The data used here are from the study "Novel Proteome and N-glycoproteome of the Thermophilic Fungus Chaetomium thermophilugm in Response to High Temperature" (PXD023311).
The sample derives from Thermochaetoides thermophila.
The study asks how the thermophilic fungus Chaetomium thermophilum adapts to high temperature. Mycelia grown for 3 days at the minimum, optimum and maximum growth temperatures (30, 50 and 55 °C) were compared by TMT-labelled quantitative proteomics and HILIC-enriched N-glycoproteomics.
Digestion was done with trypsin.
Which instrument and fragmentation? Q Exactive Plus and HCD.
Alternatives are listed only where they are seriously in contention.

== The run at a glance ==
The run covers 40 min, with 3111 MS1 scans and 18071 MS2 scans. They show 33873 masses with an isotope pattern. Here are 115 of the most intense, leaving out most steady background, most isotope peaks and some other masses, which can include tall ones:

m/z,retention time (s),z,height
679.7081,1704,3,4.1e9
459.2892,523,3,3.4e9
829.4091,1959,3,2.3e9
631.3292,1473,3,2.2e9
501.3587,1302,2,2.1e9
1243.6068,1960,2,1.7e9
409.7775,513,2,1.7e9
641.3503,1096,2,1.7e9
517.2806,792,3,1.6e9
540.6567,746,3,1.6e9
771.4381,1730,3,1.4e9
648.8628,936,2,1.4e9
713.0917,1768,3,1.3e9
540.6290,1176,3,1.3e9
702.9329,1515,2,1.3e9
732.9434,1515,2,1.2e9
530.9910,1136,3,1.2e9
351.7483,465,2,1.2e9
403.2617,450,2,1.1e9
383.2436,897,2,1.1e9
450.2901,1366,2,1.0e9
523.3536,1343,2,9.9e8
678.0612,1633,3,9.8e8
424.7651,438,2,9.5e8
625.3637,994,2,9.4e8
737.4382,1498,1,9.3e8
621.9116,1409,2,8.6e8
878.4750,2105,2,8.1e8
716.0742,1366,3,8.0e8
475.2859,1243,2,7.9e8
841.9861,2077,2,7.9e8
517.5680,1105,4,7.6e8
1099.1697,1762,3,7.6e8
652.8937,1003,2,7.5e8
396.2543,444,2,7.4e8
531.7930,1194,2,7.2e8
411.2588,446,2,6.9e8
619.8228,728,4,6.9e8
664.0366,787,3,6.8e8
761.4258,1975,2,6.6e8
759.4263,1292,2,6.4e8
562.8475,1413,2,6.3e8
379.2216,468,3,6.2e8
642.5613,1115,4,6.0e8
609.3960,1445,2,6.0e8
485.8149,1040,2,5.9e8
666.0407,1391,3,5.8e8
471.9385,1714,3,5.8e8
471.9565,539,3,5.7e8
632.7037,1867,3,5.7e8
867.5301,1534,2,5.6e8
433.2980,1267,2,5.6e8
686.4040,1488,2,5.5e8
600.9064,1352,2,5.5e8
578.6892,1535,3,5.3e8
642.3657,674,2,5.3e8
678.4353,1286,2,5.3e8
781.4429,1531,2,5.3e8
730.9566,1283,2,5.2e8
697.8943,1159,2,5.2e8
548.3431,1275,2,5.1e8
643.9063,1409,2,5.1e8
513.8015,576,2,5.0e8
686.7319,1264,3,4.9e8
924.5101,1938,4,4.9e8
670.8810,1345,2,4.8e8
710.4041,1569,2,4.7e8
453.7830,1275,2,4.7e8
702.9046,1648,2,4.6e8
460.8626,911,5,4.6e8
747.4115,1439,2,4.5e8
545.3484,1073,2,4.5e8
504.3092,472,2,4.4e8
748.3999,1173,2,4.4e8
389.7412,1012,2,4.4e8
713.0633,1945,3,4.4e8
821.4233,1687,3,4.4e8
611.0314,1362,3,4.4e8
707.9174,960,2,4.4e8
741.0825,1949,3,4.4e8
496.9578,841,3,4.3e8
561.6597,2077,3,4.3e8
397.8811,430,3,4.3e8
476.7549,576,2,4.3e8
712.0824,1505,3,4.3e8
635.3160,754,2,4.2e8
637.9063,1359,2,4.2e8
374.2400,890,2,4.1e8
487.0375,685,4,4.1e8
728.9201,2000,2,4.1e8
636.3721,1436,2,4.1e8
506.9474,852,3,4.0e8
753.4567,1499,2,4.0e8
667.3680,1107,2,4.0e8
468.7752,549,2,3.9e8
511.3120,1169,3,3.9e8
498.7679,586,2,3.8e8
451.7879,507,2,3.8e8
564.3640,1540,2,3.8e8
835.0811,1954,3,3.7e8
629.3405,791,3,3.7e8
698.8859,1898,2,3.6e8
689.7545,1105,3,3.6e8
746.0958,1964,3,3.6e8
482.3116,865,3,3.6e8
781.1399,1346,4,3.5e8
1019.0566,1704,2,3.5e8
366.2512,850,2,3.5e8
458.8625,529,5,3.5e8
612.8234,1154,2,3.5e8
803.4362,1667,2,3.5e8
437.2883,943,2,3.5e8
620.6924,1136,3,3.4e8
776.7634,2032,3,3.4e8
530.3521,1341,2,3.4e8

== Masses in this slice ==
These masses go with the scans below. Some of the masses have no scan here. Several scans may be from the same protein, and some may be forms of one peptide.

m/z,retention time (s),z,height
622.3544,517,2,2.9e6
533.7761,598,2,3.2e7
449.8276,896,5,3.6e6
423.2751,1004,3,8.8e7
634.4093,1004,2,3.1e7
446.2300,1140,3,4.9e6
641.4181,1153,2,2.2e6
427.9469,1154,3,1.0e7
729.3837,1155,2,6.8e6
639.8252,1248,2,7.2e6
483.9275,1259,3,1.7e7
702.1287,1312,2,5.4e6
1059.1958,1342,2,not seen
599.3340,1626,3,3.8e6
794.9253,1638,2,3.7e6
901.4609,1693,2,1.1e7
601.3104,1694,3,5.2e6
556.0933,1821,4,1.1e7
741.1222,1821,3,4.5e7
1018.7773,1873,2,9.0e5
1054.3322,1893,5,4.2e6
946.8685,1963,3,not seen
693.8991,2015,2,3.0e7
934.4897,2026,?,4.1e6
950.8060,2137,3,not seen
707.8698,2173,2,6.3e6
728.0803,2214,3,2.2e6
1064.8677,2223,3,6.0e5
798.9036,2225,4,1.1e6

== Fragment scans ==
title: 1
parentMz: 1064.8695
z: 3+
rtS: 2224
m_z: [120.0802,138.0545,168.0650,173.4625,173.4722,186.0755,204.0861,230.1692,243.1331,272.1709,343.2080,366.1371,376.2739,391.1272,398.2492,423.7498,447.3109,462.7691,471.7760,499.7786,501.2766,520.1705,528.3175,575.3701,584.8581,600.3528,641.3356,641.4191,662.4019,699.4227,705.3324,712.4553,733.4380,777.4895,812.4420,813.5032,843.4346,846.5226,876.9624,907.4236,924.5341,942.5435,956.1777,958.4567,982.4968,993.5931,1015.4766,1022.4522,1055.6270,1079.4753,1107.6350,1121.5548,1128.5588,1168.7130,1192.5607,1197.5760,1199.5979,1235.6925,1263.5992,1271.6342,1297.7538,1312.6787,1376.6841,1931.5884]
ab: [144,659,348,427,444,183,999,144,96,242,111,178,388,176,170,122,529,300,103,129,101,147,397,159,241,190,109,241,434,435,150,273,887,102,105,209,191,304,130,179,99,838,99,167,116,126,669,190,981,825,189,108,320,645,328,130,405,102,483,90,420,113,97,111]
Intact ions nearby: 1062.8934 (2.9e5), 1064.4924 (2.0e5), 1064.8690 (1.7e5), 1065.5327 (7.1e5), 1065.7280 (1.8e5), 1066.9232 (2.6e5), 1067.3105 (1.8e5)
Proposed peptide: [TMT6plex]-VAQIATELLEM[Oxidation]GADEIALGDTTGM[Oxidation]GTAPR
Confidence in the match: very strong
Protein: hydroxymethylglutaryl-CoA lyase (CTHT_0015700, G0S221, Chaetomium thermophilum)
Labelled peaks:
m/z 272.1709: y2
m/z 343.2080: y3
m/z 501.2766: y5
m/z 705.3324: y7
m/z 907.4236: y9
m/z 1022.4522: y10
m/z 1079.4753: y11
m/z 1192.5607: y12
m/z 1263.5992: y13
m/z 1376.6841: y14
m/z 641.4191: b4
m/z 712.4553: b5
m/z 813.5032: b6
m/z 942.5435: b7
m/z 1055.6270: b8
m/z 1168.7130: b9
m/z 1297.7538: b10
m/z 641.3356: y7-CH4SO
m/z 843.4346: y9-CH4SO
m/z 958.4567: y10-CH4SO
m/z 1015.4766: y11-CH4SO
m/z 1128.5588: y12-CH4SO
m/z 1199.5979: y13-CH4SO
m/z 1312.6787: y14-CH4SO
m/z 924.5341: b7-H2O
m/z 391.1272: int M[Oxidation]GAD
m/z 230.1692: cleaved tag

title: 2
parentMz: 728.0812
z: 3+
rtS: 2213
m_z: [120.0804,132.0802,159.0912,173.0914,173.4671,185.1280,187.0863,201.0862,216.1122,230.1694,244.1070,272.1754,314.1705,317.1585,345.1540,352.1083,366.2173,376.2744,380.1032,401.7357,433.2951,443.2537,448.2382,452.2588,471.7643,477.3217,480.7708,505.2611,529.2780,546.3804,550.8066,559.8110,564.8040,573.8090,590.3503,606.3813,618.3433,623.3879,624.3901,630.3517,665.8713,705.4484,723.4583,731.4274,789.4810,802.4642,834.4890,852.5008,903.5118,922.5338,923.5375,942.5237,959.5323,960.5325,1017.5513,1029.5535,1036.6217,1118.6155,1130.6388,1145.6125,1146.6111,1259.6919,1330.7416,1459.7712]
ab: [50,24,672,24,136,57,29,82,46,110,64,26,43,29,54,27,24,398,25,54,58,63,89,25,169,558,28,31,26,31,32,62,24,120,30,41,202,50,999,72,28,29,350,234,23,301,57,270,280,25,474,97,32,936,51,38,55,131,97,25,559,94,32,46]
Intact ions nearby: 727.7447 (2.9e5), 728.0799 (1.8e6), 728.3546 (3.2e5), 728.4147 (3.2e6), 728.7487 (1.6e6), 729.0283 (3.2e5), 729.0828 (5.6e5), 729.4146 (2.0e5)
Proposed peptide: [TMT6plex]-W[Dioxidation]GILATGWIAEVFTK[TMT6plex]
Confidence in the match: strong
Protein: D-xylose 1-dehydrogenase (NADP(+), D-xylono-1,5-lactone-forming) (CTHT_0008410, G0S017, Chaetomium thermophilum)
Labelled peaks:
m/z 376.2744: y1
m/z 477.3217: y2
m/z 624.3901: y3
m/z 723.4583: y4
m/z 852.5008: y5
m/z 923.5375: y6
m/z 1036.6217: y7
m/z 448.2382: b1
m/z 505.2611: b2
m/z 618.3433: b3
m/z 731.4274: b4
m/z 802.4642: b5
m/z 903.5118: b6
m/z 960.5325: b7
m/z 1146.6111: b8
m/z 1259.6919: b9
m/z 1330.7416: b10
m/z 1459.7712: b11
m/z 606.3813: y3-H2O
m/z 705.4484: y4-H2O
m/z 834.4890: y5-H2O
m/z 942.5237: b7-H2O
m/z 590.3503: a3
m/z 1118.6155: a8
m/z 173.0914: int AT
m/z 185.1280: int LA
m/z 201.0862: int AE
m/z 216.1122: int GW-CO
m/z 244.1070: int GW
m/z 314.1705: int IAE
m/z 345.1540: int TGW
m/z 120.0804: F immonium
m/z 159.0912: W immonium
m/z 230.1694: cleaved tag

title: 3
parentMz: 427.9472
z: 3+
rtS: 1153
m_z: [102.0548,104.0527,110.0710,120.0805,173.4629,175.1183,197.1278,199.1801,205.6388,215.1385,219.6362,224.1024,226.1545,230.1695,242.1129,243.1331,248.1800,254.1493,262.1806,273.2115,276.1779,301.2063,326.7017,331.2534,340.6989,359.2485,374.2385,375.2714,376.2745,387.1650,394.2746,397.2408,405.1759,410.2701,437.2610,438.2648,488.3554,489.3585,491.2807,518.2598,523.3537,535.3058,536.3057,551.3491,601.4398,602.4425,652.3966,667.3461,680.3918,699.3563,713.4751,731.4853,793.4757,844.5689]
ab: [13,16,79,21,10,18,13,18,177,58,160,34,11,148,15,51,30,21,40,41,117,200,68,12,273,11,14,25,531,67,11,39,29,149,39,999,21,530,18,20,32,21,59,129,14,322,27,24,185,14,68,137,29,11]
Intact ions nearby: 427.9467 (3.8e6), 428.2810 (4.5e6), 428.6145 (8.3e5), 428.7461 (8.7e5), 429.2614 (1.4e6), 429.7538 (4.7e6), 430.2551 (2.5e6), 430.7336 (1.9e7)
Proposed peptide: [TMT6plex]-AHLELLK[TMT6plex]
Confidence in the match: very strong
Protein: L-ornithine N(5)-monooxygenase [NAD(P)H] (CTHT_0021170, G0S8B7, Chaetomium thermophilum)
Labelled peaks:
m/z 376.2745: y1
m/z 489.3585: y2
m/z 602.4425: y3
m/z 731.4853: y4
m/z 844.5689: y5
m/z 301.2063: b1
m/z 438.2648: b2
m/z 219.6362: b2++
m/z 551.3491: b3
m/z 276.1779: b3++
m/z 680.3918: b4
m/z 340.6989: b4++
m/z 793.4757: b5
m/z 397.2408: b5++
m/z 359.2485: y1-NH3
m/z 713.4751: y4-H2O
m/z 273.2115: a1
m/z 410.2701: a2
m/z 523.3537: a3
m/z 652.3966: a4
m/z 215.1385: int LE-CO
m/z 243.1331: int LE
m/z 102.0548: E immonium
m/z 110.0710: H immonium
m/z 230.1695: cleaved tag

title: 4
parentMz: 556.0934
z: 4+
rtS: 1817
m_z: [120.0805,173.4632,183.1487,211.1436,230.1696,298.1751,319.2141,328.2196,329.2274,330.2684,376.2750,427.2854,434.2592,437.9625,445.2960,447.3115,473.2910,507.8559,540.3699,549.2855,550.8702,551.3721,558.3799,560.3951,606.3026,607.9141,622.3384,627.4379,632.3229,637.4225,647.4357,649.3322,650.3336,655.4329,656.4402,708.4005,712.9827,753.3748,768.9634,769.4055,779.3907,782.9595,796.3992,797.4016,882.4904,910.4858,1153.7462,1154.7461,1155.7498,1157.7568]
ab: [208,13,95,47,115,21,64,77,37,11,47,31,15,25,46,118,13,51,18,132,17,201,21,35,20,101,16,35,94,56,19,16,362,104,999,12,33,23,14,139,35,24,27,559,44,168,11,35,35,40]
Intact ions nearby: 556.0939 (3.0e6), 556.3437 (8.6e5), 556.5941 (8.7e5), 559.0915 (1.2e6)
Proposed peptide: [TMT6plex]-GFDTFLPLSK[TMT6plex]PIAK[TMT6plex]
Confidence in the match: very strong
Protein: Fumarylacetoacetase-like C-terminal domain-containing protein (CTHT_0056680, G0SCC0, Chaetomium thermophilum)
Labelled peaks:
m/z 376.2750: y1
m/z 447.3115: y2
m/z 560.3951: y3
m/z 329.2274: y4++
m/z 507.8559: y5++
m/z 551.3721: y6++
m/z 607.9141: y7++
m/z 656.4402: y8++
m/z 437.9625: y8+++
m/z 712.9827: y9++
m/z 434.2592: b2
m/z 549.2855: b3
m/z 650.3336: b4
m/z 797.4016: b5
m/z 910.4858: b6
m/z 782.9595: b10++
m/z 647.4357: y8-H2O++
m/z 632.3229: b4-H2O
m/z 779.3907: b5-H2O
m/z 622.3384: a4
m/z 769.4055: a5
m/z 882.4904: a6
m/z 183.1487: int LP-CO
m/z 211.1436: int LP
m/z 298.1751: int PLS
m/z 427.2854: int SK[TMT6plex]-H2O
m/z 445.2960: int SK[TMT6plex]
m/z 540.3699: int LSK[TMT6plex]-H2O
m/z 558.3799: int LSK[TMT6plex]
m/z 655.4329: int PLSK[TMT6plex]
m/z 120.0805: F immonium
m/z 230.1696: cleaved tag

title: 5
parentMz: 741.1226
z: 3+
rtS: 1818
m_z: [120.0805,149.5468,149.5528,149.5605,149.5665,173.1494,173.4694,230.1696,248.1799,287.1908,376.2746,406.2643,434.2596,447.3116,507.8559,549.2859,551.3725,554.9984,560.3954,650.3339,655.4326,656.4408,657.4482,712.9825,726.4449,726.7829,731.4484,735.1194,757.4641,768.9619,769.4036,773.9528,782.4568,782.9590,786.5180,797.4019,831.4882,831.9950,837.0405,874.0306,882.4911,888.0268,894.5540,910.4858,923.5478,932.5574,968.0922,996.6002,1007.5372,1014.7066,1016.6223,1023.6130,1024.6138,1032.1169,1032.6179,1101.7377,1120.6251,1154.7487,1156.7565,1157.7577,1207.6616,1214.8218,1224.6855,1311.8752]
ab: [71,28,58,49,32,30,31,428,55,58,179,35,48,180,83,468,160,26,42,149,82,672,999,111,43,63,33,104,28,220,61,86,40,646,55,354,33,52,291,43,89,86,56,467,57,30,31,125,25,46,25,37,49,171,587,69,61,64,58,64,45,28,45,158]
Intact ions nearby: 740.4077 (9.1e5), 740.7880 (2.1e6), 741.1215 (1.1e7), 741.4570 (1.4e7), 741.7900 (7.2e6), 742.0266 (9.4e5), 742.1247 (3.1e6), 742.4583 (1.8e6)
The same neutral mass as scan 4, in a different charge state and at about the same time. Recurring here: that scan's b10++, y1, y2, y3, y5++, y6++, y8++ and y9++.
Proposed peptide: [TMT6plex]-GFDTFLPLSK[TMT6plex]PIAK[TMT6plex]
Confidence in the match: very strong
Protein: Fumarylacetoacetase-like C-terminal domain-containing protein (CTHT_0056680, G0SCC0, Chaetomium thermophilum)
Labelled peaks:
m/z 376.2746: y1
m/z 447.3116: y2
m/z 560.3954: y3
m/z 657.4482: y4
m/z 1014.7066: y5
m/z 507.8559: y5++
m/z 1101.7377: y6
m/z 551.3725: y6++
m/z 1214.8218: y7
m/z 1311.8752: y8
m/z 656.4408: y8++
m/z 712.9825: y9++
m/z 786.5180: y10++
m/z 837.0405: y11++
m/z 894.5540: y12++
m/z 968.0922: y13++
m/z 287.1908: b1
m/z 434.2596: b2
m/z 549.2859: b3
m/z 650.3339: b4
m/z 797.4019: b5
m/z 910.4858: b6
m/z 1007.5372: b7
m/z 1120.6251: b8
m/z 1207.6616: b9
m/z 782.9590: b10++
m/z 831.4882: b11++
m/z 888.0268: b12++
m/z 923.5478: b13++
m/z 773.9528: b10-H2O++
m/z 406.2643: a2
m/z 769.4036: a5
m/z 882.4911: a6
m/z 735.1194: parent-H2O+++
m/z 655.4326: int PLSK[TMT6plex]
m/z 120.0805: F immonium
m/z 230.1696: cleaved tag
m/z 831.9950: b11++ iso1

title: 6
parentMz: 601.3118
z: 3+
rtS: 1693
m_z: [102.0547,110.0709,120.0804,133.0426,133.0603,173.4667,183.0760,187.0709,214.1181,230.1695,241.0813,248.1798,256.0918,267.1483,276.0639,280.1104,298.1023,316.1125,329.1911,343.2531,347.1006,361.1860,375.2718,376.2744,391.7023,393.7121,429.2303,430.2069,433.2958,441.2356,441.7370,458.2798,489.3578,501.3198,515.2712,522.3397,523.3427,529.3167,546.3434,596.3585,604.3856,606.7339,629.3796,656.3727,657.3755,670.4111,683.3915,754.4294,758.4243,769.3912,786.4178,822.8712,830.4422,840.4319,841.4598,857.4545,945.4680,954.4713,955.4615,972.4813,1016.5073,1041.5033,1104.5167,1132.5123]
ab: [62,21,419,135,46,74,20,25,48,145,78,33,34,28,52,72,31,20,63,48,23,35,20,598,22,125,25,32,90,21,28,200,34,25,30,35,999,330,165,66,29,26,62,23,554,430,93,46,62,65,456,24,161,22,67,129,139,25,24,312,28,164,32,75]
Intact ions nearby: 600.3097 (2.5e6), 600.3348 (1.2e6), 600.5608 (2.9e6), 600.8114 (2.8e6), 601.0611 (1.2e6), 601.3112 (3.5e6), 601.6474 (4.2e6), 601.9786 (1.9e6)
Proposed peptide: [TMT6plex]-LDAQEADC[Carbamidomethyl]FFK[TMT6plex]
Confidence in the match: very strong
Protein: non-specific serine/threonine protein kinase (CTHT_0023200, G0S4Q9, Chaetomium thermophilum)
Labelled peaks:
m/z 376.2744: y1
m/z 523.3427: y2
m/z 670.4111: y3
m/z 830.4422: y4
m/z 945.4680: y5
m/z 1016.5073: y6
m/z 343.2531: b1
m/z 458.2798: b2
m/z 529.3167: b3
m/z 657.3755: b4
m/z 786.4178: b5
m/z 857.4545: b6
m/z 972.4813: b7
m/z 1132.5123: b8
m/z 769.3912: b5-NH3
m/z 840.4319: b6-NH3
m/z 954.4713: b7-H2O
m/z 955.4615: b7-NH3
m/z 501.3198: a3
m/z 629.3796: a4
m/z 758.4243: a5
m/z 1104.5167: a8
m/z 187.0709: int DA
m/z 276.0639: int DC[Carbamidomethyl]
m/z 298.1023: int EAD-H2O
m/z 316.1125: int EAD
m/z 347.1006: int ADC[Carbamidomethyl]
m/z 102.0547: E immonium
m/z 120.0804: F immonium
m/z 133.0426: C(cam) immonium
m/z 230.1695: cleaved tag

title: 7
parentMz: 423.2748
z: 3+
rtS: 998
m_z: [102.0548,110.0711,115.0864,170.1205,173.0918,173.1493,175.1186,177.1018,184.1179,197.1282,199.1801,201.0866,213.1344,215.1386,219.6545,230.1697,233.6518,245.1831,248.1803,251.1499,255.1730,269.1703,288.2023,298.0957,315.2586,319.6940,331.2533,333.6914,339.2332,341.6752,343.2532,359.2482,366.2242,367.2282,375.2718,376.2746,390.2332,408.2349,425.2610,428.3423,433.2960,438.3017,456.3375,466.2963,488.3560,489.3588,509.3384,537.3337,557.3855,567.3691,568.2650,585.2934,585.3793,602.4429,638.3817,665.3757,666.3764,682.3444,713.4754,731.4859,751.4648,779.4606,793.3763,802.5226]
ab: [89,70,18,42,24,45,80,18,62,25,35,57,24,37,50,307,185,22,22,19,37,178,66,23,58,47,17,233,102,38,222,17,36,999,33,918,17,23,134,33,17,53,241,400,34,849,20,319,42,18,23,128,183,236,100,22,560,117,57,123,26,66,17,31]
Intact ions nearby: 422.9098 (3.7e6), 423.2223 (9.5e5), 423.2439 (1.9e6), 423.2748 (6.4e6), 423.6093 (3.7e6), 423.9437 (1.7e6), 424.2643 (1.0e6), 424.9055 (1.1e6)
Proposed peptide: [TMT6plex]-HVAELLK[TMT6plex]
Confidence in the match: very strong
Protein: Probable lysine--tRNA ligase, cytoplasmic (CTHT_0044380, G0S934, Chaetomium thermophilum)
Labelled peaks:
m/z 376.2746: y1
m/z 489.3588: y2
m/z 245.1831: y2++
m/z 602.4429: y3
m/z 731.4859: y4
m/z 802.5226: y5
m/z 367.2282: b1
m/z 184.1179: b1++
m/z 466.2963: b2
m/z 233.6518: b2++
m/z 537.3337: b3
m/z 269.1703: b3++
m/z 666.3764: b4
m/z 333.6914: b4++
m/z 779.4606: b5
m/z 390.2332: b5++
m/z 359.2482: y1-NH3
m/z 713.4754: y4-H2O
m/z 339.2332: a1
m/z 438.3017: a2
m/z 509.3384: a3
m/z 638.3817: a4
m/z 751.4648: a5
m/z 173.0918: int AE-CO
m/z 201.0866: int AE
m/z 102.0548: E immonium
m/z 110.0711: H immonium
m/z 230.1697: cleaved tag

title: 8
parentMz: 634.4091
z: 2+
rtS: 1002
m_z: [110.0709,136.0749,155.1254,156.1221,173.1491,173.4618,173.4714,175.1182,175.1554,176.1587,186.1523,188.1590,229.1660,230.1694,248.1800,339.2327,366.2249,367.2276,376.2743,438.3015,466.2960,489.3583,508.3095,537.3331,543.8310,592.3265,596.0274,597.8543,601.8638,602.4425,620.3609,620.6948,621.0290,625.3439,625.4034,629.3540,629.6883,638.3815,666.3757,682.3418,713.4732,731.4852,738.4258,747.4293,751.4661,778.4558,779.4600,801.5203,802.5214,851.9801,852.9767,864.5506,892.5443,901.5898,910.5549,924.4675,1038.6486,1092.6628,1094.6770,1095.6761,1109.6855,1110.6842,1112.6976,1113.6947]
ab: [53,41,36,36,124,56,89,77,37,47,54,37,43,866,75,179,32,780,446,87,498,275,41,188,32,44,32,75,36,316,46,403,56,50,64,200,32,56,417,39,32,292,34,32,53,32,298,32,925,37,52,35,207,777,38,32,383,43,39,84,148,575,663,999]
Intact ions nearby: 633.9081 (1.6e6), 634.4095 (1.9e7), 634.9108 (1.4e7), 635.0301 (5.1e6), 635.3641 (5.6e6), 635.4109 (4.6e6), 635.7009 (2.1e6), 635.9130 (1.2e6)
The same neutral mass as scan 7, at another charge and at about the same time. Shared peaks include that scan's b3, b4, b5, y1, y2, y3, y4 and y5.
Proposed peptide: [TMT6plex]-HVAELLK[TMT6plex]
Confidence in the match: very strong
Protein: Probable lysine--tRNA ligase, cytoplasmic (CTHT_0044380, G0S934, Chaetomium thermophilum)
Labelled peaks:
m/z 376.2743: y1
m/z 489.3583: y2
m/z 602.4425: y3
m/z 731.4852: y4
m/z 802.5214: y5
m/z 901.5898: y6
m/z 367.2276: b1
m/z 466.2960: b2
m/z 537.3331: b3
m/z 666.3757: b4
m/z 779.4600: b5
m/z 892.5443: b6
m/z 713.4732: y4-H2O
m/z 339.2327: a1
m/z 438.3015: a2
m/z 638.3815: a4
m/z 751.4661: a5
m/z 864.5506: a6
m/z 625.4034: parent-H2O++
m/z 110.0709: H immonium
m/z 230.1694: cleaved tag

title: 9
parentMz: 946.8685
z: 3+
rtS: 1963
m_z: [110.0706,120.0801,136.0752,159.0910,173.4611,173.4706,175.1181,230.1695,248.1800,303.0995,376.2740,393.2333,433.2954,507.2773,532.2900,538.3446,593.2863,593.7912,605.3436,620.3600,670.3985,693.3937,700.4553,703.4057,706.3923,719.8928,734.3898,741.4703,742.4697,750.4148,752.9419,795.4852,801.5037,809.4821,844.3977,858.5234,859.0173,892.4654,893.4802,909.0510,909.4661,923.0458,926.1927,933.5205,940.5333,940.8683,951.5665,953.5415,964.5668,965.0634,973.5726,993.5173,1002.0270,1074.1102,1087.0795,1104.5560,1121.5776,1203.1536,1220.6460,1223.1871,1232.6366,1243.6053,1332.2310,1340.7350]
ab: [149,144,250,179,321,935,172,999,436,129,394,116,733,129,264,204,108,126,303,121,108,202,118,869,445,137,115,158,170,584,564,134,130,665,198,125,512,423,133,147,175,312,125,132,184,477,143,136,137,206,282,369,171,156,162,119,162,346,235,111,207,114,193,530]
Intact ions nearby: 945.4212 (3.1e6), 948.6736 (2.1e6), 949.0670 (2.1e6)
Proposed peptide: [TMT6plex]-YNLALEK[TMT6plex]DVIVQTWTGDGK[TMT6plex] selected as M+1
Confidence in the match: very strong
Protein: Beta-hexosaminidase (CTHT_0057690, G0SCL8, Chaetomium thermophilum)
Labelled peaks:
m/z 376.2740: y1
m/z 433.2954: y2
m/z 605.3436: y4
m/z 706.3923: y5
m/z 892.4654: y6
m/z 993.5173: y7
m/z 1121.5776: y8
m/z 1220.6460: y9
m/z 1074.1102: y15++
m/z 1223.1871: y18++
m/z 393.2333: b1
m/z 507.2773: b2
m/z 620.3600: b3
m/z 933.5205: b6
m/z 703.4057: b8++
m/z 752.9419: b9++
m/z 809.4821: b10++
m/z 859.0173: b11++
m/z 923.0458: b12++
m/z 973.5726: b13++
m/z 1203.1536: b17++
m/z 1104.5560: y8-NH3
m/z 964.5668: b13-H2O++
m/z 965.0634: b13-NH3++
m/z 940.5333: parent-H2O+++
m/z 940.8683: parent-NH3+++
m/z 136.0752: Y immonium
m/z 159.0910: W immonium
m/z 230.1695: cleaved tag

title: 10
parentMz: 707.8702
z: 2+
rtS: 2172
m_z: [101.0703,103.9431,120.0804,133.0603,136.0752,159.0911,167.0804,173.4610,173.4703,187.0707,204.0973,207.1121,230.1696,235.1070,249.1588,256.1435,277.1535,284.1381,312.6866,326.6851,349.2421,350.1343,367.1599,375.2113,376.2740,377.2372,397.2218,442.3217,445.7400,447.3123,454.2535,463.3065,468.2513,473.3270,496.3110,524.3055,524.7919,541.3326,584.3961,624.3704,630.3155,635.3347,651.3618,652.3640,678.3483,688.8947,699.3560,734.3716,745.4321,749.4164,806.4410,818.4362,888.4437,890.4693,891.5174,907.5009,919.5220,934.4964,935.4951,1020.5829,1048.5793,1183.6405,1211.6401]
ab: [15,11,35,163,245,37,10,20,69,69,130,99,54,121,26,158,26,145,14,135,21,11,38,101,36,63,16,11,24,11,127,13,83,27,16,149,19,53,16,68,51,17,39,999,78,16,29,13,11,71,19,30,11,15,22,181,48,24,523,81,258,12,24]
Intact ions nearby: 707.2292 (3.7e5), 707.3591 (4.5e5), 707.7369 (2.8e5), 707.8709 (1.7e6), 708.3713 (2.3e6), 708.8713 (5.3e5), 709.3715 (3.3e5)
Proposed peptide: [TMT6plex]-FFQPWIYAN
Confidence in the match: very strong
Protein: Putative phosphate metabolism protein (CTHT_0037950, G0S887, Chaetomium thermophilum)
Labelled peaks:
m/z 133.0603: y1
m/z 204.0973: y2
m/z 367.1599: y3
m/z 377.2372: b1
m/z 524.3055: b2
m/z 652.3640: b3
m/z 749.4164: b4
m/z 935.4951: b5
m/z 1048.5793: b6
m/z 1211.6401: b7
m/z 187.0707: y2-NH3
m/z 350.1343: y3-NH3
m/z 635.3347: b3-NH3
m/z 349.2421: a1
m/z 496.3110: a2
m/z 624.3704: a3
m/z 907.5009: a5
m/z 1020.5829: a6
m/z 1183.6405: a7
m/z 699.3560: parent-NH3++
m/z 207.1121: int YA-CO
m/z 235.1070: int YA
m/z 249.1588: int IY-CO
m/z 256.1435: int PW-CO
m/z 277.1535: int IY
m/z 284.1381: int PW
m/z 397.2218: int PWI
m/z 101.0703: Q immonium
m/z 120.0804: F immonium
m/z 136.0752: Y immonium
m/z 159.0911: W immonium
m/z 230.1696: cleaved tag

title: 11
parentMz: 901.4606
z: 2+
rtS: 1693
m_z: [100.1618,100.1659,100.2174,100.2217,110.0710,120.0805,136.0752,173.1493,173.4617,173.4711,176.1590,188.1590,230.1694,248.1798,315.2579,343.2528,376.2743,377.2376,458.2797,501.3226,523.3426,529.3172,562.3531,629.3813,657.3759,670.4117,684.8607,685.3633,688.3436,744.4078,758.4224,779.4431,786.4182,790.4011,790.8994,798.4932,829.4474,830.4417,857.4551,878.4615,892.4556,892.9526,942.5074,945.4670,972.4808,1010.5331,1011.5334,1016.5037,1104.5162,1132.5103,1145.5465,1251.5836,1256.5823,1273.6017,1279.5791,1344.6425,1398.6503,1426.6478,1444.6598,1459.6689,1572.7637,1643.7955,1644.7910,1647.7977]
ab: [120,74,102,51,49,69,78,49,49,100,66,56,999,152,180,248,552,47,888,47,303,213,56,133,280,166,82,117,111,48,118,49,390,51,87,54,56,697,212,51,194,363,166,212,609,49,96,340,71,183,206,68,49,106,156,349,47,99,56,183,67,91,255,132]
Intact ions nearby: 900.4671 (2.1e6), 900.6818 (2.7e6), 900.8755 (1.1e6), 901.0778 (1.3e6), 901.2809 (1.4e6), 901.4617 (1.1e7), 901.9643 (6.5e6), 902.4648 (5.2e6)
The same neutral mass as scan 6, in a different charge state and at about the same time. Recurring here: that scan's b7, b8, y1, y2, y3, y4, y5 and y6.
Proposed peptide: [TMT6plex]-LDAQEADC[Carbamidomethyl]FFK[TMT6plex]
Confidence in the match: very strong
Protein: non-specific serine/threonine protein kinase (CTHT_0023200, G0S4Q9, Chaetomium thermophilum)
Labelled peaks:
m/z 376.2743: y1
m/z 523.3426: y2
m/z 670.4117: y3
m/z 830.4417: y4
m/z 945.4670: y5
m/z 1016.5037: y6
m/z 1145.5465: y7
m/z 1273.6017: y8
m/z 1344.6425: y9
m/z 1459.6689: y10
m/z 343.2528: b1
m/z 458.2797: b2
m/z 529.3172: b3
m/z 657.3759: b4
m/z 786.4182: b5
m/z 857.4551: b6
m/z 972.4808: b7
m/z 1132.5103: b8
m/z 1279.5791: b9
m/z 1426.6478: b10
m/z 1256.5823: y8-NH3
m/z 315.2579: a1
m/z 501.3226: a3
m/z 629.3813: a4
m/z 758.4224: a5
m/z 1104.5162: a8
m/z 1251.5836: a9
m/z 1398.6503: a10
m/z 892.4556: parent-H2O++
m/z 892.9526: parent-NH3++
m/z 120.0805: F immonium
m/z 230.1694: cleaved tag

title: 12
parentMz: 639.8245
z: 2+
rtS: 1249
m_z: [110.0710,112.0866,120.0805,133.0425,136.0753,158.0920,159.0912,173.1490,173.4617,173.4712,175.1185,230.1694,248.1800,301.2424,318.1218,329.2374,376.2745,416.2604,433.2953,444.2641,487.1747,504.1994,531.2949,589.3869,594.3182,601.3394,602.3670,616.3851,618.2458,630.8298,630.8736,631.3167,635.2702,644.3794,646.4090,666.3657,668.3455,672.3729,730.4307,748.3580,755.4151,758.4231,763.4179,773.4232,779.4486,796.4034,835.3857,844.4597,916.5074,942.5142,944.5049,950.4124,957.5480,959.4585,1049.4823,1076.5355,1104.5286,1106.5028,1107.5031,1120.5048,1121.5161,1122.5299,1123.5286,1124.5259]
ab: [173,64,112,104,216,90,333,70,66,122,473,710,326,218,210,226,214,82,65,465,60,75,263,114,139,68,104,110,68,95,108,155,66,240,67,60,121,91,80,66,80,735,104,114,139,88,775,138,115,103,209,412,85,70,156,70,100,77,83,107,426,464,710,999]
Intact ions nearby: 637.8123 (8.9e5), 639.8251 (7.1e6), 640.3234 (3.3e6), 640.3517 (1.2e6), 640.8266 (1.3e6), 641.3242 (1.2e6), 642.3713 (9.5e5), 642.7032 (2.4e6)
Proposed peptide: [TMT6plex]-VDSINWC[Carbamidomethyl]R
Confidence in the match: very strong
Protein: Putative phosphate metabolism protein (CTHT_0037950, G0S887, Chaetomium thermophilum)
Labelled peaks:
m/z 175.1185: y1
m/z 635.2702: y4
m/z 748.3580: y5
m/z 835.3857: y6
m/z 950.4124: y7
m/z 329.2374: b1
m/z 444.2641: b2
m/z 531.2949: b3
m/z 644.3794: b4
m/z 758.4231: b5
m/z 944.5049: b6
m/z 1104.5286: b7
m/z 158.0920: y1-NH3
m/z 318.1218: y2-NH3
m/z 504.1994: y3-NH3
m/z 618.2458: y4-NH3
m/z 301.2424: a1
m/z 616.3851: a4
m/z 730.4307: a5
m/z 916.5074: a6
m/z 1076.5355: a7
m/z 631.3167: parent-NH3++
m/z 112.0866: R-NH3 immonium
m/z 133.0425: C(cam) immonium
m/z 159.0912: W immonium
m/z 230.1694: cleaved tag

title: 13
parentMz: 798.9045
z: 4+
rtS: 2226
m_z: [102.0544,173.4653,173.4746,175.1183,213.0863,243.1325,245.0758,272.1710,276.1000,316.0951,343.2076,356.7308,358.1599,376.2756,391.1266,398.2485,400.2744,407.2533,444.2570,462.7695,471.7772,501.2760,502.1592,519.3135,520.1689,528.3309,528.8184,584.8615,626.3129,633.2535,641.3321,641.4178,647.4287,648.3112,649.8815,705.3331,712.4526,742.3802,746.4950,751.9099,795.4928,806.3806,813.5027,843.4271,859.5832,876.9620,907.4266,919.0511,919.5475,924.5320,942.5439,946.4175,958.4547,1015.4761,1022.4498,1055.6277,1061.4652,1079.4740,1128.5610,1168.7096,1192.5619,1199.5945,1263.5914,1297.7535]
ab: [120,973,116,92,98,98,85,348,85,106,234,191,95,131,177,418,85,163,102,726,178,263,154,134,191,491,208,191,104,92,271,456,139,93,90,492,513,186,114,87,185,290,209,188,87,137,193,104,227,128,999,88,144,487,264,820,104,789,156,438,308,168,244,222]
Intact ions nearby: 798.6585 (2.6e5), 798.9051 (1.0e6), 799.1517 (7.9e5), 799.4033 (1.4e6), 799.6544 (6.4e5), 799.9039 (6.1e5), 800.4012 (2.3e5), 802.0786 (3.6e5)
The same neutral mass as scan 1, at another charge and at about the same time. Recurring here: scan 1's y3, y5, y7, y9, y10, y11, y12 and y13.
Proposed peptide: [TMT6plex]-VAQIATELLEM[Oxidation]GADEIALGDTTGM[Oxidation]GTAPR
Confidence in the match: very strong
Protein: hydroxymethylglutaryl-CoA lyase (CTHT_0015700, G0S221, Chaetomium thermophilum)
Labelled peaks:
m/z 175.1183: y1
m/z 272.1710: y2
m/z 343.2076: y3
m/z 444.2570: y4
m/z 501.2760: y5
m/z 648.3112: y6
m/z 705.3331: y7
m/z 806.3806: y8
m/z 907.4266: y9
m/z 1022.4498: y10
m/z 1079.4740: y11
m/z 1192.5619: y12
m/z 1263.5914: y13
m/z 400.2744: b2
m/z 528.3309: b3
m/z 641.4178: b4
m/z 712.4526: b5
m/z 813.5027: b6
m/z 942.5439: b7
m/z 1055.6277: b8
m/z 1168.7096: b9
m/z 1297.7535: b10
m/z 641.3321: y7-CH4SO
m/z 742.3802: y8-CH4SO
m/z 843.4271: y9-CH4SO
m/z 958.4547: y10-CH4SO
m/z 1015.4761: y11-CH4SO
m/z 1061.4652: y11-H2O
m/z 1128.5610: y12-CH4SO
m/z 1199.5945: y13-CH4SO
m/z 795.4928: b6-H2O
m/z 924.5320: b7-H2O
m/z 243.1325: int EL
m/z 245.0758: int DE
m/z 276.1000: int M[Oxidation]GA
m/z 358.1599: int DEI
m/z 391.1266: int M[Oxidation]GAD
m/z 102.0544: E immonium

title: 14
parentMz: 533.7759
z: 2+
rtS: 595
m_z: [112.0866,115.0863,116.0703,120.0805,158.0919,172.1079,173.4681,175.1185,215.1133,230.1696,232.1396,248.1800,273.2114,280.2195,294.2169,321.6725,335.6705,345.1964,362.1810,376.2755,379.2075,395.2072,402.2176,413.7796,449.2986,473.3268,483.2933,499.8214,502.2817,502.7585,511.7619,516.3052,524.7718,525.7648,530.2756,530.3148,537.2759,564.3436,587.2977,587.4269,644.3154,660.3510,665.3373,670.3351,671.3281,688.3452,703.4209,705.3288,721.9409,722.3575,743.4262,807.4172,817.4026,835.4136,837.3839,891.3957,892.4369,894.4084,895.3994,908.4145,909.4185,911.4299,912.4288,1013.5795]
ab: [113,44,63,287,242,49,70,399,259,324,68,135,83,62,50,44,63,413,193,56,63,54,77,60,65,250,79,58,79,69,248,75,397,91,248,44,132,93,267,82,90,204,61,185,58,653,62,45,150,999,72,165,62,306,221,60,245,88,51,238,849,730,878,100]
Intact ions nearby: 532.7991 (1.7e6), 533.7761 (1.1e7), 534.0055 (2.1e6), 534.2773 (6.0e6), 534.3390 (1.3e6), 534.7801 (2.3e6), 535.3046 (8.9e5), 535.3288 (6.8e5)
Proposed peptide: [TMT6plex]-DGQGTFGR
Confidence in the match: very strong
Protein: Nucleoporin NIC96 (NIC96, G0S024, Chaetomium thermophilum)
Labelled peaks:
m/z 175.1185: y1
m/z 232.1396: y2
m/z 379.2075: y3
m/z 537.2759: y5
m/z 665.3373: y6
m/z 722.3575: y7
m/z 345.1964: b1
m/z 402.2176: b2
m/z 530.2756: b3
m/z 587.2977: b4
m/z 688.3452: b5
m/z 835.4136: b6
m/z 892.4369: b7
m/z 158.0919: y1-NH3
m/z 215.1133: y2-NH3
m/z 362.1810: y3-NH3
m/z 705.3288: y7-NH3
m/z 670.3351: b5-H2O
m/z 817.4026: b6-H2O
m/z 502.2817: a3
m/z 660.3510: a5
m/z 807.4172: a6
m/z 524.7718: parent-H2O++
m/z 112.0866: R-NH3 immonium
m/z 120.0805: F immonium
m/z 230.1696: cleaved tag

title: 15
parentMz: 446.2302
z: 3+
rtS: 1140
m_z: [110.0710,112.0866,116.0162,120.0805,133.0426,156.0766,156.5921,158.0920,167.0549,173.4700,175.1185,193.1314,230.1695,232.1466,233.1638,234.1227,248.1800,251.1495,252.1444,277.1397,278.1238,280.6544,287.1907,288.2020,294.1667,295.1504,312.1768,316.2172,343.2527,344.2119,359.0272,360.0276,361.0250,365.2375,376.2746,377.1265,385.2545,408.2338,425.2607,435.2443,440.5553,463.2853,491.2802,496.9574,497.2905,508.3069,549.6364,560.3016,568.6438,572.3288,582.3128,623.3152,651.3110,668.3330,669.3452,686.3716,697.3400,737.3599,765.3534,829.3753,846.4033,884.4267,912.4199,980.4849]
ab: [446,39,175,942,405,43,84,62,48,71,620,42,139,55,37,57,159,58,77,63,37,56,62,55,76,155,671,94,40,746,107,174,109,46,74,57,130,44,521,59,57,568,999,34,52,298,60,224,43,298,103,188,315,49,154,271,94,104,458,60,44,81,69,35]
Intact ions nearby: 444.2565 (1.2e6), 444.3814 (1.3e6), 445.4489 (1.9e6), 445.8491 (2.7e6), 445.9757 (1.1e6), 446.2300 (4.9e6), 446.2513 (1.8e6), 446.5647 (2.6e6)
Proposed peptide: [TMT6plex]-GGFC[Carbamidomethyl]NFIHR
Confidence in the match: very strong
Protein: Putative splicing factor (CTHT_0056140, G0SC69, Chaetomium thermophilum)
Labelled peaks:
m/z 175.1185: y1
m/z 312.1768: y2
m/z 156.5921: y2++
m/z 425.2607: y3
m/z 572.3288: y4
m/z 686.3716: y5
m/z 846.4033: y6
m/z 287.1907: b1
m/z 344.2119: b2
m/z 491.2802: b3
m/z 651.3110: b4
m/z 765.3534: b5
m/z 912.4199: b6
m/z 158.0920: y1-NH3
m/z 294.1667: y2-H2O
m/z 295.1504: y2-NH3
m/z 408.2338: y3-NH3
m/z 669.3452: y5-NH3
m/z 829.3753: y6-NH3
m/z 316.2172: a2
m/z 463.2853: a3
m/z 623.3152: a4
m/z 737.3599: a5
m/z 884.4267: a6
m/z 440.5553: parent-NH3+++
m/z 251.1495: int IH
m/z 110.0710: H immonium
m/z 112.0866: R-NH3 immonium
m/z 120.0805: F immonium
m/z 133.0426: C(cam) immonium
m/z 230.1695: cleaved tag

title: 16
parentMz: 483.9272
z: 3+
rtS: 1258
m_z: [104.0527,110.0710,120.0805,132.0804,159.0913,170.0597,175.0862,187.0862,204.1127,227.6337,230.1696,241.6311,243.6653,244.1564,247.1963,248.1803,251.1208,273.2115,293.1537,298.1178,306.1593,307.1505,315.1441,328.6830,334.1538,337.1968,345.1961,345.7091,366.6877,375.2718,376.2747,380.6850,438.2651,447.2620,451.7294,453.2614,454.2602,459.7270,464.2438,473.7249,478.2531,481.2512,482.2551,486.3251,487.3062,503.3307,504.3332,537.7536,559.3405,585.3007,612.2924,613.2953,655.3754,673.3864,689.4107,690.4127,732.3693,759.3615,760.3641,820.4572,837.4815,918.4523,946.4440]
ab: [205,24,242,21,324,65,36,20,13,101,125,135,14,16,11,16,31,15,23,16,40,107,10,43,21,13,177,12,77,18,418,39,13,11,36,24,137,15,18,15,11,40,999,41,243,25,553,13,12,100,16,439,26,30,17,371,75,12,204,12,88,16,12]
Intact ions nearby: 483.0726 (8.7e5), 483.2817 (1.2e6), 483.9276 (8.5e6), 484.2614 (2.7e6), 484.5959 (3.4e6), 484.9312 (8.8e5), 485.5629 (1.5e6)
Proposed peptide: [TMT6plex]-DHMFWQK[TMT6plex]
Confidence in the match: very strong
Protein: Nucleoporin NIC96 (NIC96, G0S024, Chaetomium thermophilum)
Labelled peaks:
m/z 376.2747: y1
m/z 504.3332: y2
m/z 690.4127: y3
m/z 345.7091: y3++
m/z 837.4815: y4
m/z 345.1961: b1
m/z 482.2551: b2
m/z 241.6311: b2++
m/z 613.2953: b3
m/z 307.1505: b3++
m/z 760.3641: b4
m/z 380.6850: b4++
m/z 946.4440: b5
m/z 473.7249: b5++
m/z 537.7536: b6++
m/z 486.3251: y2-H2O
m/z 487.3062: y2-NH3
m/z 244.1564: y2-NH3++
m/z 673.3864: y3-NH3
m/z 337.1968: y3-NH3++
m/z 820.4572: y4-NH3
m/z 464.2438: b2-H2O
m/z 454.2602: a2
m/z 585.3007: a3
m/z 732.3693: a4
m/z 918.4523: a5
m/z 478.2531: parent-NH3+++
m/z 306.1593: int FW-CO
m/z 315.1441: int WQ
m/z 334.1538: int FW
m/z 104.0527: M immonium
m/z 110.0710: H immonium
m/z 120.0805: F immonium
m/z 159.0913: W immonium
m/z 230.1696: cleaved tag

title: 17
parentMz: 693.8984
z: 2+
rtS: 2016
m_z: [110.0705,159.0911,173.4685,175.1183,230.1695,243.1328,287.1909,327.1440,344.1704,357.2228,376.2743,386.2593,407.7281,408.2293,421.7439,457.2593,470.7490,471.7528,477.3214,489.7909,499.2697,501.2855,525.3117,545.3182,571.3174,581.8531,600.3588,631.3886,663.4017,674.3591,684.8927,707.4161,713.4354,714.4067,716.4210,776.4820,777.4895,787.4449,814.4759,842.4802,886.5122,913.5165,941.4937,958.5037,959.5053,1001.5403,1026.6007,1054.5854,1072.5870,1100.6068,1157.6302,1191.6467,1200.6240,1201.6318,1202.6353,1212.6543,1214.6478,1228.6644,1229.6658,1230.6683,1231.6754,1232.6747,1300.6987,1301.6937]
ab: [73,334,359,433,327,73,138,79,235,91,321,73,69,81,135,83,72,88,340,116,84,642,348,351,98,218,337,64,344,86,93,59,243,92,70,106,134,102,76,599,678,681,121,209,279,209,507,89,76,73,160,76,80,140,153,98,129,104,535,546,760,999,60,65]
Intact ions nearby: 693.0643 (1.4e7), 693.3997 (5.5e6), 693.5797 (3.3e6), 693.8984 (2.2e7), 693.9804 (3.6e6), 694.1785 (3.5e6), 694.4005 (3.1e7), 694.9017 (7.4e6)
Proposed peptide: [TMT6plex]-GVDVIEALWR
Confidence in the match: very strong
Protein: Tubulin-tyrosine ligase-like protein (CTHT_0042910, G0SAN5, Chaetomium thermophilum)
Labelled peaks:
m/z 175.1183: y1
m/z 545.3182: y4
m/z 674.3591: y5
m/z 787.4449: y6
m/z 886.5122: y7
m/z 1001.5403: y8
m/z 1100.6068: y9
m/z 287.1909: b1
m/z 386.2593: b2
m/z 501.2855: b3
m/z 600.3588: b4
m/z 713.4354: b5
m/z 842.4802: b6
m/z 913.5165: b7
m/z 1026.6007: b8
m/z 344.1704: y2-NH3
m/z 457.2593: y3-NH3
m/z 684.8927: parent-H2O++
m/z 243.1328: int IE
m/z 159.0911: W immonium
m/z 230.1695: cleaved tag
Likely co-fragmented peptide: [TMT6plex]-GPDTITSGLEVIWTK[TMT6plex], 3+, precursor 692.40. Ions: y1 376.2743, y2 477.3214, b3 499.2697, y3 663.4017, y4 776.4820, b8 958.5037, b10 1200.6240

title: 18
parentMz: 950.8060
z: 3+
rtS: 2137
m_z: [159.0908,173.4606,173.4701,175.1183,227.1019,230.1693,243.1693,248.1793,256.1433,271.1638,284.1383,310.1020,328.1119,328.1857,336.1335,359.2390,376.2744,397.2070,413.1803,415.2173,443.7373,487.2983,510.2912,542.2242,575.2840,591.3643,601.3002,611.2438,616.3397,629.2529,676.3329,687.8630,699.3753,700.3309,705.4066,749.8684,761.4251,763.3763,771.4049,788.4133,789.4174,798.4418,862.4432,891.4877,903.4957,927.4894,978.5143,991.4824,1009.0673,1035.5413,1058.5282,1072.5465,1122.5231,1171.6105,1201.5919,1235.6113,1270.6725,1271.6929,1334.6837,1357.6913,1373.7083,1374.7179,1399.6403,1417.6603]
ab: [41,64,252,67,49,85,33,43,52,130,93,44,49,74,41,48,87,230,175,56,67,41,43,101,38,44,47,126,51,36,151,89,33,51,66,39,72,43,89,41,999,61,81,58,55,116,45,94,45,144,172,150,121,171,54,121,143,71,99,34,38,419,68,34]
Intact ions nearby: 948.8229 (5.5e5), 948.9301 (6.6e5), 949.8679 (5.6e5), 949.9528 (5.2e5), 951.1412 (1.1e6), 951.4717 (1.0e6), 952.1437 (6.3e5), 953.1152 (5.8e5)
Proposed peptide: [TMT6plex]-ESETLPWEESVVIMEVM[Oxidation]EQALR
Confidence in the match: very strong
Protein: D-xylose 1-dehydrogenase (NADP(+), D-xylono-1,5-lactone-forming) (CTHT_0008410, G0S017, Chaetomium thermophilum)
Labelled peaks:
m/z 175.1183: y1
m/z 359.2390: y3
m/z 487.2983: y4
m/z 616.3397: y5
m/z 763.3763: y6
m/z 862.4432: y7
m/z 991.4824: y8
m/z 1122.5231: y9
m/z 1235.6113: y10
m/z 1334.6837: y11
m/z 575.2840: b3
m/z 676.3329: b4
m/z 789.4174: b5
m/z 1072.5465: b7
m/z 1201.5919: b8
m/z 1417.6603: b10
m/z 699.3753: y6-CH4SO
m/z 798.4418: y7-CH4SO
m/z 927.4894: y8-CH4SO
m/z 1058.5282: y9-CH4SO
m/z 1171.6105: y10-CH4SO
m/z 1270.6725: y11-CH4SO
m/z 771.4049: b5-H2O
m/z 1399.6403: b10-H2O
m/z 761.4251: a5
m/z 413.1803: int PWE
m/z 415.2173: int ESVV
m/z 542.2242: int PWEE
m/z 629.2529: int PWEES
m/z 159.0908: W immonium
m/z 230.1693: cleaved tag

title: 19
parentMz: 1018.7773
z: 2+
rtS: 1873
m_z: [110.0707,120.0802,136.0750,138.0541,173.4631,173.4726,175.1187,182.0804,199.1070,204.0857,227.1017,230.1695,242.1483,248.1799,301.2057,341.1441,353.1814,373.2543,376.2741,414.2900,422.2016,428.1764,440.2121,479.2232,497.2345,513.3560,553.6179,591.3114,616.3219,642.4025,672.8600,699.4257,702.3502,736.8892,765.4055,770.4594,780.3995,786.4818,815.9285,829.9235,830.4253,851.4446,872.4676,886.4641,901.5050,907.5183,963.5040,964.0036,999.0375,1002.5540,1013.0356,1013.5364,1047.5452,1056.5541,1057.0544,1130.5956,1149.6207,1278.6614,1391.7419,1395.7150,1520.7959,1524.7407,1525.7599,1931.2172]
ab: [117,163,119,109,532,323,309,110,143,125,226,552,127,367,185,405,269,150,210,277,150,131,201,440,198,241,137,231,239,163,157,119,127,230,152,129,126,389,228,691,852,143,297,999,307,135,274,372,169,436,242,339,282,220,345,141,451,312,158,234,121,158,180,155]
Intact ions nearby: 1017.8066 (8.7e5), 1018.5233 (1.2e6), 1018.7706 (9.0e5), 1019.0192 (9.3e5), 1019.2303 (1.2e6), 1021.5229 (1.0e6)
Proposed peptide: no reliable match

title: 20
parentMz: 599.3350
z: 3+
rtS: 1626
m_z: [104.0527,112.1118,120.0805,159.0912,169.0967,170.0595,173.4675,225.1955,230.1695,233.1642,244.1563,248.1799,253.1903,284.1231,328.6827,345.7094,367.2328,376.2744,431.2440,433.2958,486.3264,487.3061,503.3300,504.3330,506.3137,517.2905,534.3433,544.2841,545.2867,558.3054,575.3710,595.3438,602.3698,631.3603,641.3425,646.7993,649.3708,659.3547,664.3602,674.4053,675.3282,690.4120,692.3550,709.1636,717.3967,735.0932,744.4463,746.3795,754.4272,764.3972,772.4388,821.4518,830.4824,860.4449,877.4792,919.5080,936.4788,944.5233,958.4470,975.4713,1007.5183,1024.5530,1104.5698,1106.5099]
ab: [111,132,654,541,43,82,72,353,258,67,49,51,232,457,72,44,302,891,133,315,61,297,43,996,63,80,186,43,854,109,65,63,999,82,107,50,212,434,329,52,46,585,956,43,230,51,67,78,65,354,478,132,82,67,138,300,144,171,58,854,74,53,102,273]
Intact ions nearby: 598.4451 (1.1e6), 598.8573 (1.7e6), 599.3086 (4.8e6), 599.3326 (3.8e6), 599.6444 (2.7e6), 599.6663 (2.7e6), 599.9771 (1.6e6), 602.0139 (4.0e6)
Proposed peptide: [TMT6plex]-DVNTLFIDDTGK[TMT6plex]
Confidence in the match: strong
Protein: CNH domain-containing protein (CTHT_0004950, G0RY05, Chaetomium thermophilum)
Labelled peaks:
m/z 376.2744: y1
m/z 433.2958: y2
m/z 534.3433: y3
m/z 649.3708: y4
m/z 764.3972: y5
m/z 877.4792: y6
m/z 1024.5530: y7
m/z 558.3054: b3
m/z 659.3547: b4
m/z 772.4388: b5
m/z 919.5080: b6
m/z 631.3603: y4-H2O
m/z 746.3795: y5-H2O
m/z 1007.5183: y7-NH3
m/z 717.3967: y11-H2O++
m/z 641.3425: b4-H2O
m/z 754.4272: b5-H2O
m/z 744.4463: a5
m/z 120.0805: F immonium
m/z 230.1695: cleaved tag
Likely co-fragmented peptide: [TMT6plex]-SNNFPADMWQK[TMT6plex], 3+, precursor 599.31. Ions: b2 431.2440, y2 504.3330, b3 545.2867, y3 690.4120, b4 692.3550, y4 821.4518, b6 860.4449, y5 936.4788, b7 975.4713, y7 1104.5698, b8 1106.5099

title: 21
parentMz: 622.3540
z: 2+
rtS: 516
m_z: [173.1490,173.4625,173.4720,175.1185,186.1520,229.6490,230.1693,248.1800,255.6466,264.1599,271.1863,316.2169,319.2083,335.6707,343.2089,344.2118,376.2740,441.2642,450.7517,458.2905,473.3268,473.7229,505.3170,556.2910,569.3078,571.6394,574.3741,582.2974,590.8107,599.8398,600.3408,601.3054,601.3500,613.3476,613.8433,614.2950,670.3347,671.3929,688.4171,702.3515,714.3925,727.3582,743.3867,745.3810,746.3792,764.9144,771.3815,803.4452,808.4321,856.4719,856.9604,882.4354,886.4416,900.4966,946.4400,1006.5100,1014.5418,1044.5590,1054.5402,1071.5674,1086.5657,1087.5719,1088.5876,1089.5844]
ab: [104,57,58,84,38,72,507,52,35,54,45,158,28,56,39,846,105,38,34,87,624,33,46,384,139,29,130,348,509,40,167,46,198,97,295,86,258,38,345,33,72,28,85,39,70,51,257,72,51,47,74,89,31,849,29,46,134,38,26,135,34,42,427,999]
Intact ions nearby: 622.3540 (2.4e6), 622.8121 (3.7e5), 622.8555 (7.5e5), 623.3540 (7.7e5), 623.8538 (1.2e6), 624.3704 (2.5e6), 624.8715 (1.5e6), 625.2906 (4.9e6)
Proposed peptide: [TMT6plex]-NPDNTPK[TMT6plex]
Confidence in the match: very strong
Protein: NADP-dependent oxidoreductase domain-containing protein (CTHT_0031880, G0S4W2, Chaetomium thermophilum)
Labelled peaks:
m/z 376.2740: y1
m/z 473.3268: y2
m/z 574.3741: y3
m/z 688.4171: y4
m/z 803.4452: y5
m/z 900.4966: y6
m/z 450.7517: y6++
m/z 344.2118: b1
m/z 441.2642: b2
m/z 556.2910: b3
m/z 670.3347: b4
m/z 771.3815: b5
m/z 671.3929: y4-NH3
m/z 316.2169: a1
m/z 743.3867: a5
m/z 613.3476: parent-H2O++
m/z 613.8433: parent-NH3++
m/z 230.1693: cleaved tag

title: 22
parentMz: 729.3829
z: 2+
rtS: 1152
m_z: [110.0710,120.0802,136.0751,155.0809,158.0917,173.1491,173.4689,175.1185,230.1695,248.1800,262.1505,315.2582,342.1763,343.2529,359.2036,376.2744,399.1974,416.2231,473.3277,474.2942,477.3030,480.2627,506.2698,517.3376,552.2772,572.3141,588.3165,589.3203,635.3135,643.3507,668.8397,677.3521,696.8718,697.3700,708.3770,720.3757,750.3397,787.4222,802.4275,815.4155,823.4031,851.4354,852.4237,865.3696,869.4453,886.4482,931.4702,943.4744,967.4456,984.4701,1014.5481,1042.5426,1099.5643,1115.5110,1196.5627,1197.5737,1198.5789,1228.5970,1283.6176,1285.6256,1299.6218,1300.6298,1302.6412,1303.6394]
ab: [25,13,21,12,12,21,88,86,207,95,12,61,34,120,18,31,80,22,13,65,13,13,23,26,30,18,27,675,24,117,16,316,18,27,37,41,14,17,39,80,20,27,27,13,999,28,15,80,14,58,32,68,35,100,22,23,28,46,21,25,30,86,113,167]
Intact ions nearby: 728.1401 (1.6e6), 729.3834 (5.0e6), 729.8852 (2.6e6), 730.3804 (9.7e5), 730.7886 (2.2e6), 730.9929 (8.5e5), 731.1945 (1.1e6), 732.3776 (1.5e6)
Proposed peptide: [TMT6plex]-LMDPEAGVGPSR
Confidence in the match: very strong
Protein: Putative phosphate metabolism protein (CTHT_0037950, G0S887, Chaetomium thermophilum)
Labelled peaks:
m/z 175.1185: y1
m/z 262.1505: y2
m/z 359.2036: y3
m/z 416.2231: y4
m/z 572.3141: y6
m/z 643.3507: y7
m/z 869.4453: y9
m/z 984.4701: y10
m/z 1115.5110: y11
m/z 343.2529: b1
m/z 474.2942: b2
m/z 589.3203: b3
m/z 815.4155: b5
m/z 886.4482: b6
m/z 943.4744: b7
m/z 1042.5426: b8
m/z 1099.5643: b9
m/z 158.0917: y1-NH3
m/z 342.1763: y3-NH3
m/z 399.1974: y4-NH3
m/z 851.4354: y9-H2O
m/z 852.4237: y9-NH3
m/z 967.4456: y10-NH3
m/z 315.2582: a1
m/z 787.4222: a5
m/z 1014.5481: a8
m/z 720.3757: parent-H2O++
m/z 155.0809: int GP
m/z 230.1695: cleaved tag

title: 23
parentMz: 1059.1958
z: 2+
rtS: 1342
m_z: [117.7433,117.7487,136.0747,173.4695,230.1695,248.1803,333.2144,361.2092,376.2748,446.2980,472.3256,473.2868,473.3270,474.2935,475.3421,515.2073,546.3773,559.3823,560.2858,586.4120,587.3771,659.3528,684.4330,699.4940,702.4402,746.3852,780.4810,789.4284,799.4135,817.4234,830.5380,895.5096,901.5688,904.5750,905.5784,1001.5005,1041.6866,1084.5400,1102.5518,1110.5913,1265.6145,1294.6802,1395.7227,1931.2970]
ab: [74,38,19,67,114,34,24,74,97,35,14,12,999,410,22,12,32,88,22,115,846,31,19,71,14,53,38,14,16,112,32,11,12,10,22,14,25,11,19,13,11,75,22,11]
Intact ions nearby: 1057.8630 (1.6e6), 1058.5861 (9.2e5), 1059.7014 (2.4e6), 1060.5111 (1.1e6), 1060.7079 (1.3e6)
Proposed peptide: unknown

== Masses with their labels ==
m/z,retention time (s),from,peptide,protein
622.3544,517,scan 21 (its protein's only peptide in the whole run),[TMT6plex]-NPDNTPK[TMT6plex],NADP-dependent oxidoreductase domain-containing protein (G0S4W2) (rests on one peptide)
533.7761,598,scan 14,[TMT6plex]-DGQGTFGR,NIC96
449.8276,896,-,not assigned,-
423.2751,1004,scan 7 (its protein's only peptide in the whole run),[TMT6plex]-HVAELLK[TMT6plex],"Probable lysine--tRNA ligase, cytoplasmic (G0S934) (rests on one peptide)"
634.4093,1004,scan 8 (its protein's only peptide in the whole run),[TMT6plex]-HVAELLK[TMT6plex],"Probable lysine--tRNA ligase, cytoplasmic (G0S934) (rests on one peptide)"
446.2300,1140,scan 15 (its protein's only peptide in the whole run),[TMT6plex]-GGFC[Carbamidomethyl]NFIHR,Putative splicing factor (G0SC69) (rests on one peptide)
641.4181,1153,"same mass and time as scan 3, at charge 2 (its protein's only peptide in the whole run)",[TMT6plex]-AHLELLK[TMT6plex],L-ornithine N(5)-monooxygenase [NAD(P)H] (G0S8B7) (rests on one peptide)
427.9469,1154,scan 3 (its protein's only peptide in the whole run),[TMT6plex]-AHLELLK[TMT6plex],L-ornithine N(5)-monooxygenase [NAD(P)H] (G0S8B7) (rests on one peptide)
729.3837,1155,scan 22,[TMT6plex]-LMDPEAGVGPSR,Putative phosphate metabolism protein (G0S887)
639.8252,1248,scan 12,[TMT6plex]-VDSINWC[Carbamidomethyl]R,Putative phosphate metabolism protein (G0S887)
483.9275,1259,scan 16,[TMT6plex]-DHMFWQK[TMT6plex],NIC96
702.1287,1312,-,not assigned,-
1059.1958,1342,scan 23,not assigned,-
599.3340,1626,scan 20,[TMT6plex]-DVNTLFIDDTGK[TMT6plex],CNH domain-containing protein (G0RY05)
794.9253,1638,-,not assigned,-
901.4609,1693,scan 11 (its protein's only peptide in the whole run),[TMT6plex]-LDAQEADC[Carbamidomethyl]FFK[TMT6plex],non-specific serine/threonine protein kinase (G0S4Q9) (rests on one peptide)
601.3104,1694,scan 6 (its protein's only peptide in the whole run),[TMT6plex]-LDAQEADC[Carbamidomethyl]FFK[TMT6plex],non-specific serine/threonine protein kinase (G0S4Q9) (rests on one peptide)
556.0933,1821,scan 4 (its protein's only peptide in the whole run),[TMT6plex]-GFDTFLPLSK[TMT6plex]PIAK[TMT6plex],Fumarylacetoacetase-like C-terminal domain-containing protein (G0SCC0) (rests on one peptide)
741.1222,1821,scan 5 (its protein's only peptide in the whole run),[TMT6plex]-GFDTFLPLSK[TMT6plex]PIAK[TMT6plex],Fumarylacetoacetase-like C-terminal domain-containing protein (G0SCC0) (rests on one peptide)
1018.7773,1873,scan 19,not assigned,-
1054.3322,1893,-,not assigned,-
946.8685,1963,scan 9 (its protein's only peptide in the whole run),[TMT6plex]-YNLALEK[TMT6plex]DVIVQTWTGDGK[TMT6plex] selected as M+1,Beta-hexosaminidase (G0SCL8) (rests on one peptide)
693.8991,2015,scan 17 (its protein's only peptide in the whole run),[TMT6plex]-GVDVIEALWR,Tubulin-tyrosine ligase-like protein (G0SAN5) (rests on one peptide)
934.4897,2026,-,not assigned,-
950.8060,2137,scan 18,[TMT6plex]-ESETLPWEESVVIMEVM[Oxidation]EQALR,"D-xylose 1-dehydrogenase (NADP(+), D-xylono-1,5-lactone-forming) (G0S017)"
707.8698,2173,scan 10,[TMT6plex]-FFQPWIYAN,Putative phosphate metabolism protein (G0S887)
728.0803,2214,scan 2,[TMT6plex]-W[Dioxidation]GILATGWIAEVFTK[TMT6plex],"D-xylose 1-dehydrogenase (NADP(+), D-xylono-1,5-lactone-forming) (G0S017)"
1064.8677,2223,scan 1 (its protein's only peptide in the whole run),[TMT6plex]-VAQIATELLEM[Oxidation]GADEIALGDTTGM[Oxidation]GTAPR,hydroxymethylglutaryl-CoA lyase (G0S221) (rests on one peptide)
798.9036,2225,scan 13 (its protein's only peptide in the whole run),[TMT6plex]-VAQIATELLEM[Oxidation]GADEIALGDTTGM[Oxidation]GTAPR,hydroxymethylglutaryl-CoA lyase (G0S221) (rests on one peptide)

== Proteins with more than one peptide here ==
- Scans 2 and 18: 2 peptides of D-xylose 1-dehydrogenase (NADP(+), D-xylono-1,5-lactone-forming) (CTHT_0008410, G0S017, Chaetomium thermophilum). These scans cover residues 9-23 and 344-365 of its 391 residues.
- Scans 10, 12 and 22: 3 peptides of Putative phosphate metabolism protein (CTHT_0037950, G0S887, Chaetomium thermophilum). These scans cover residues 308-315, 716-727 and 774-782 of its 874 residues.
- Scans 14 and 16: 2 peptides of Nucleoporin NIC96 (NIC96, G0S024, Chaetomium thermophilum). These scans cover residues 322-329 and 968-974 of its 1112 residues.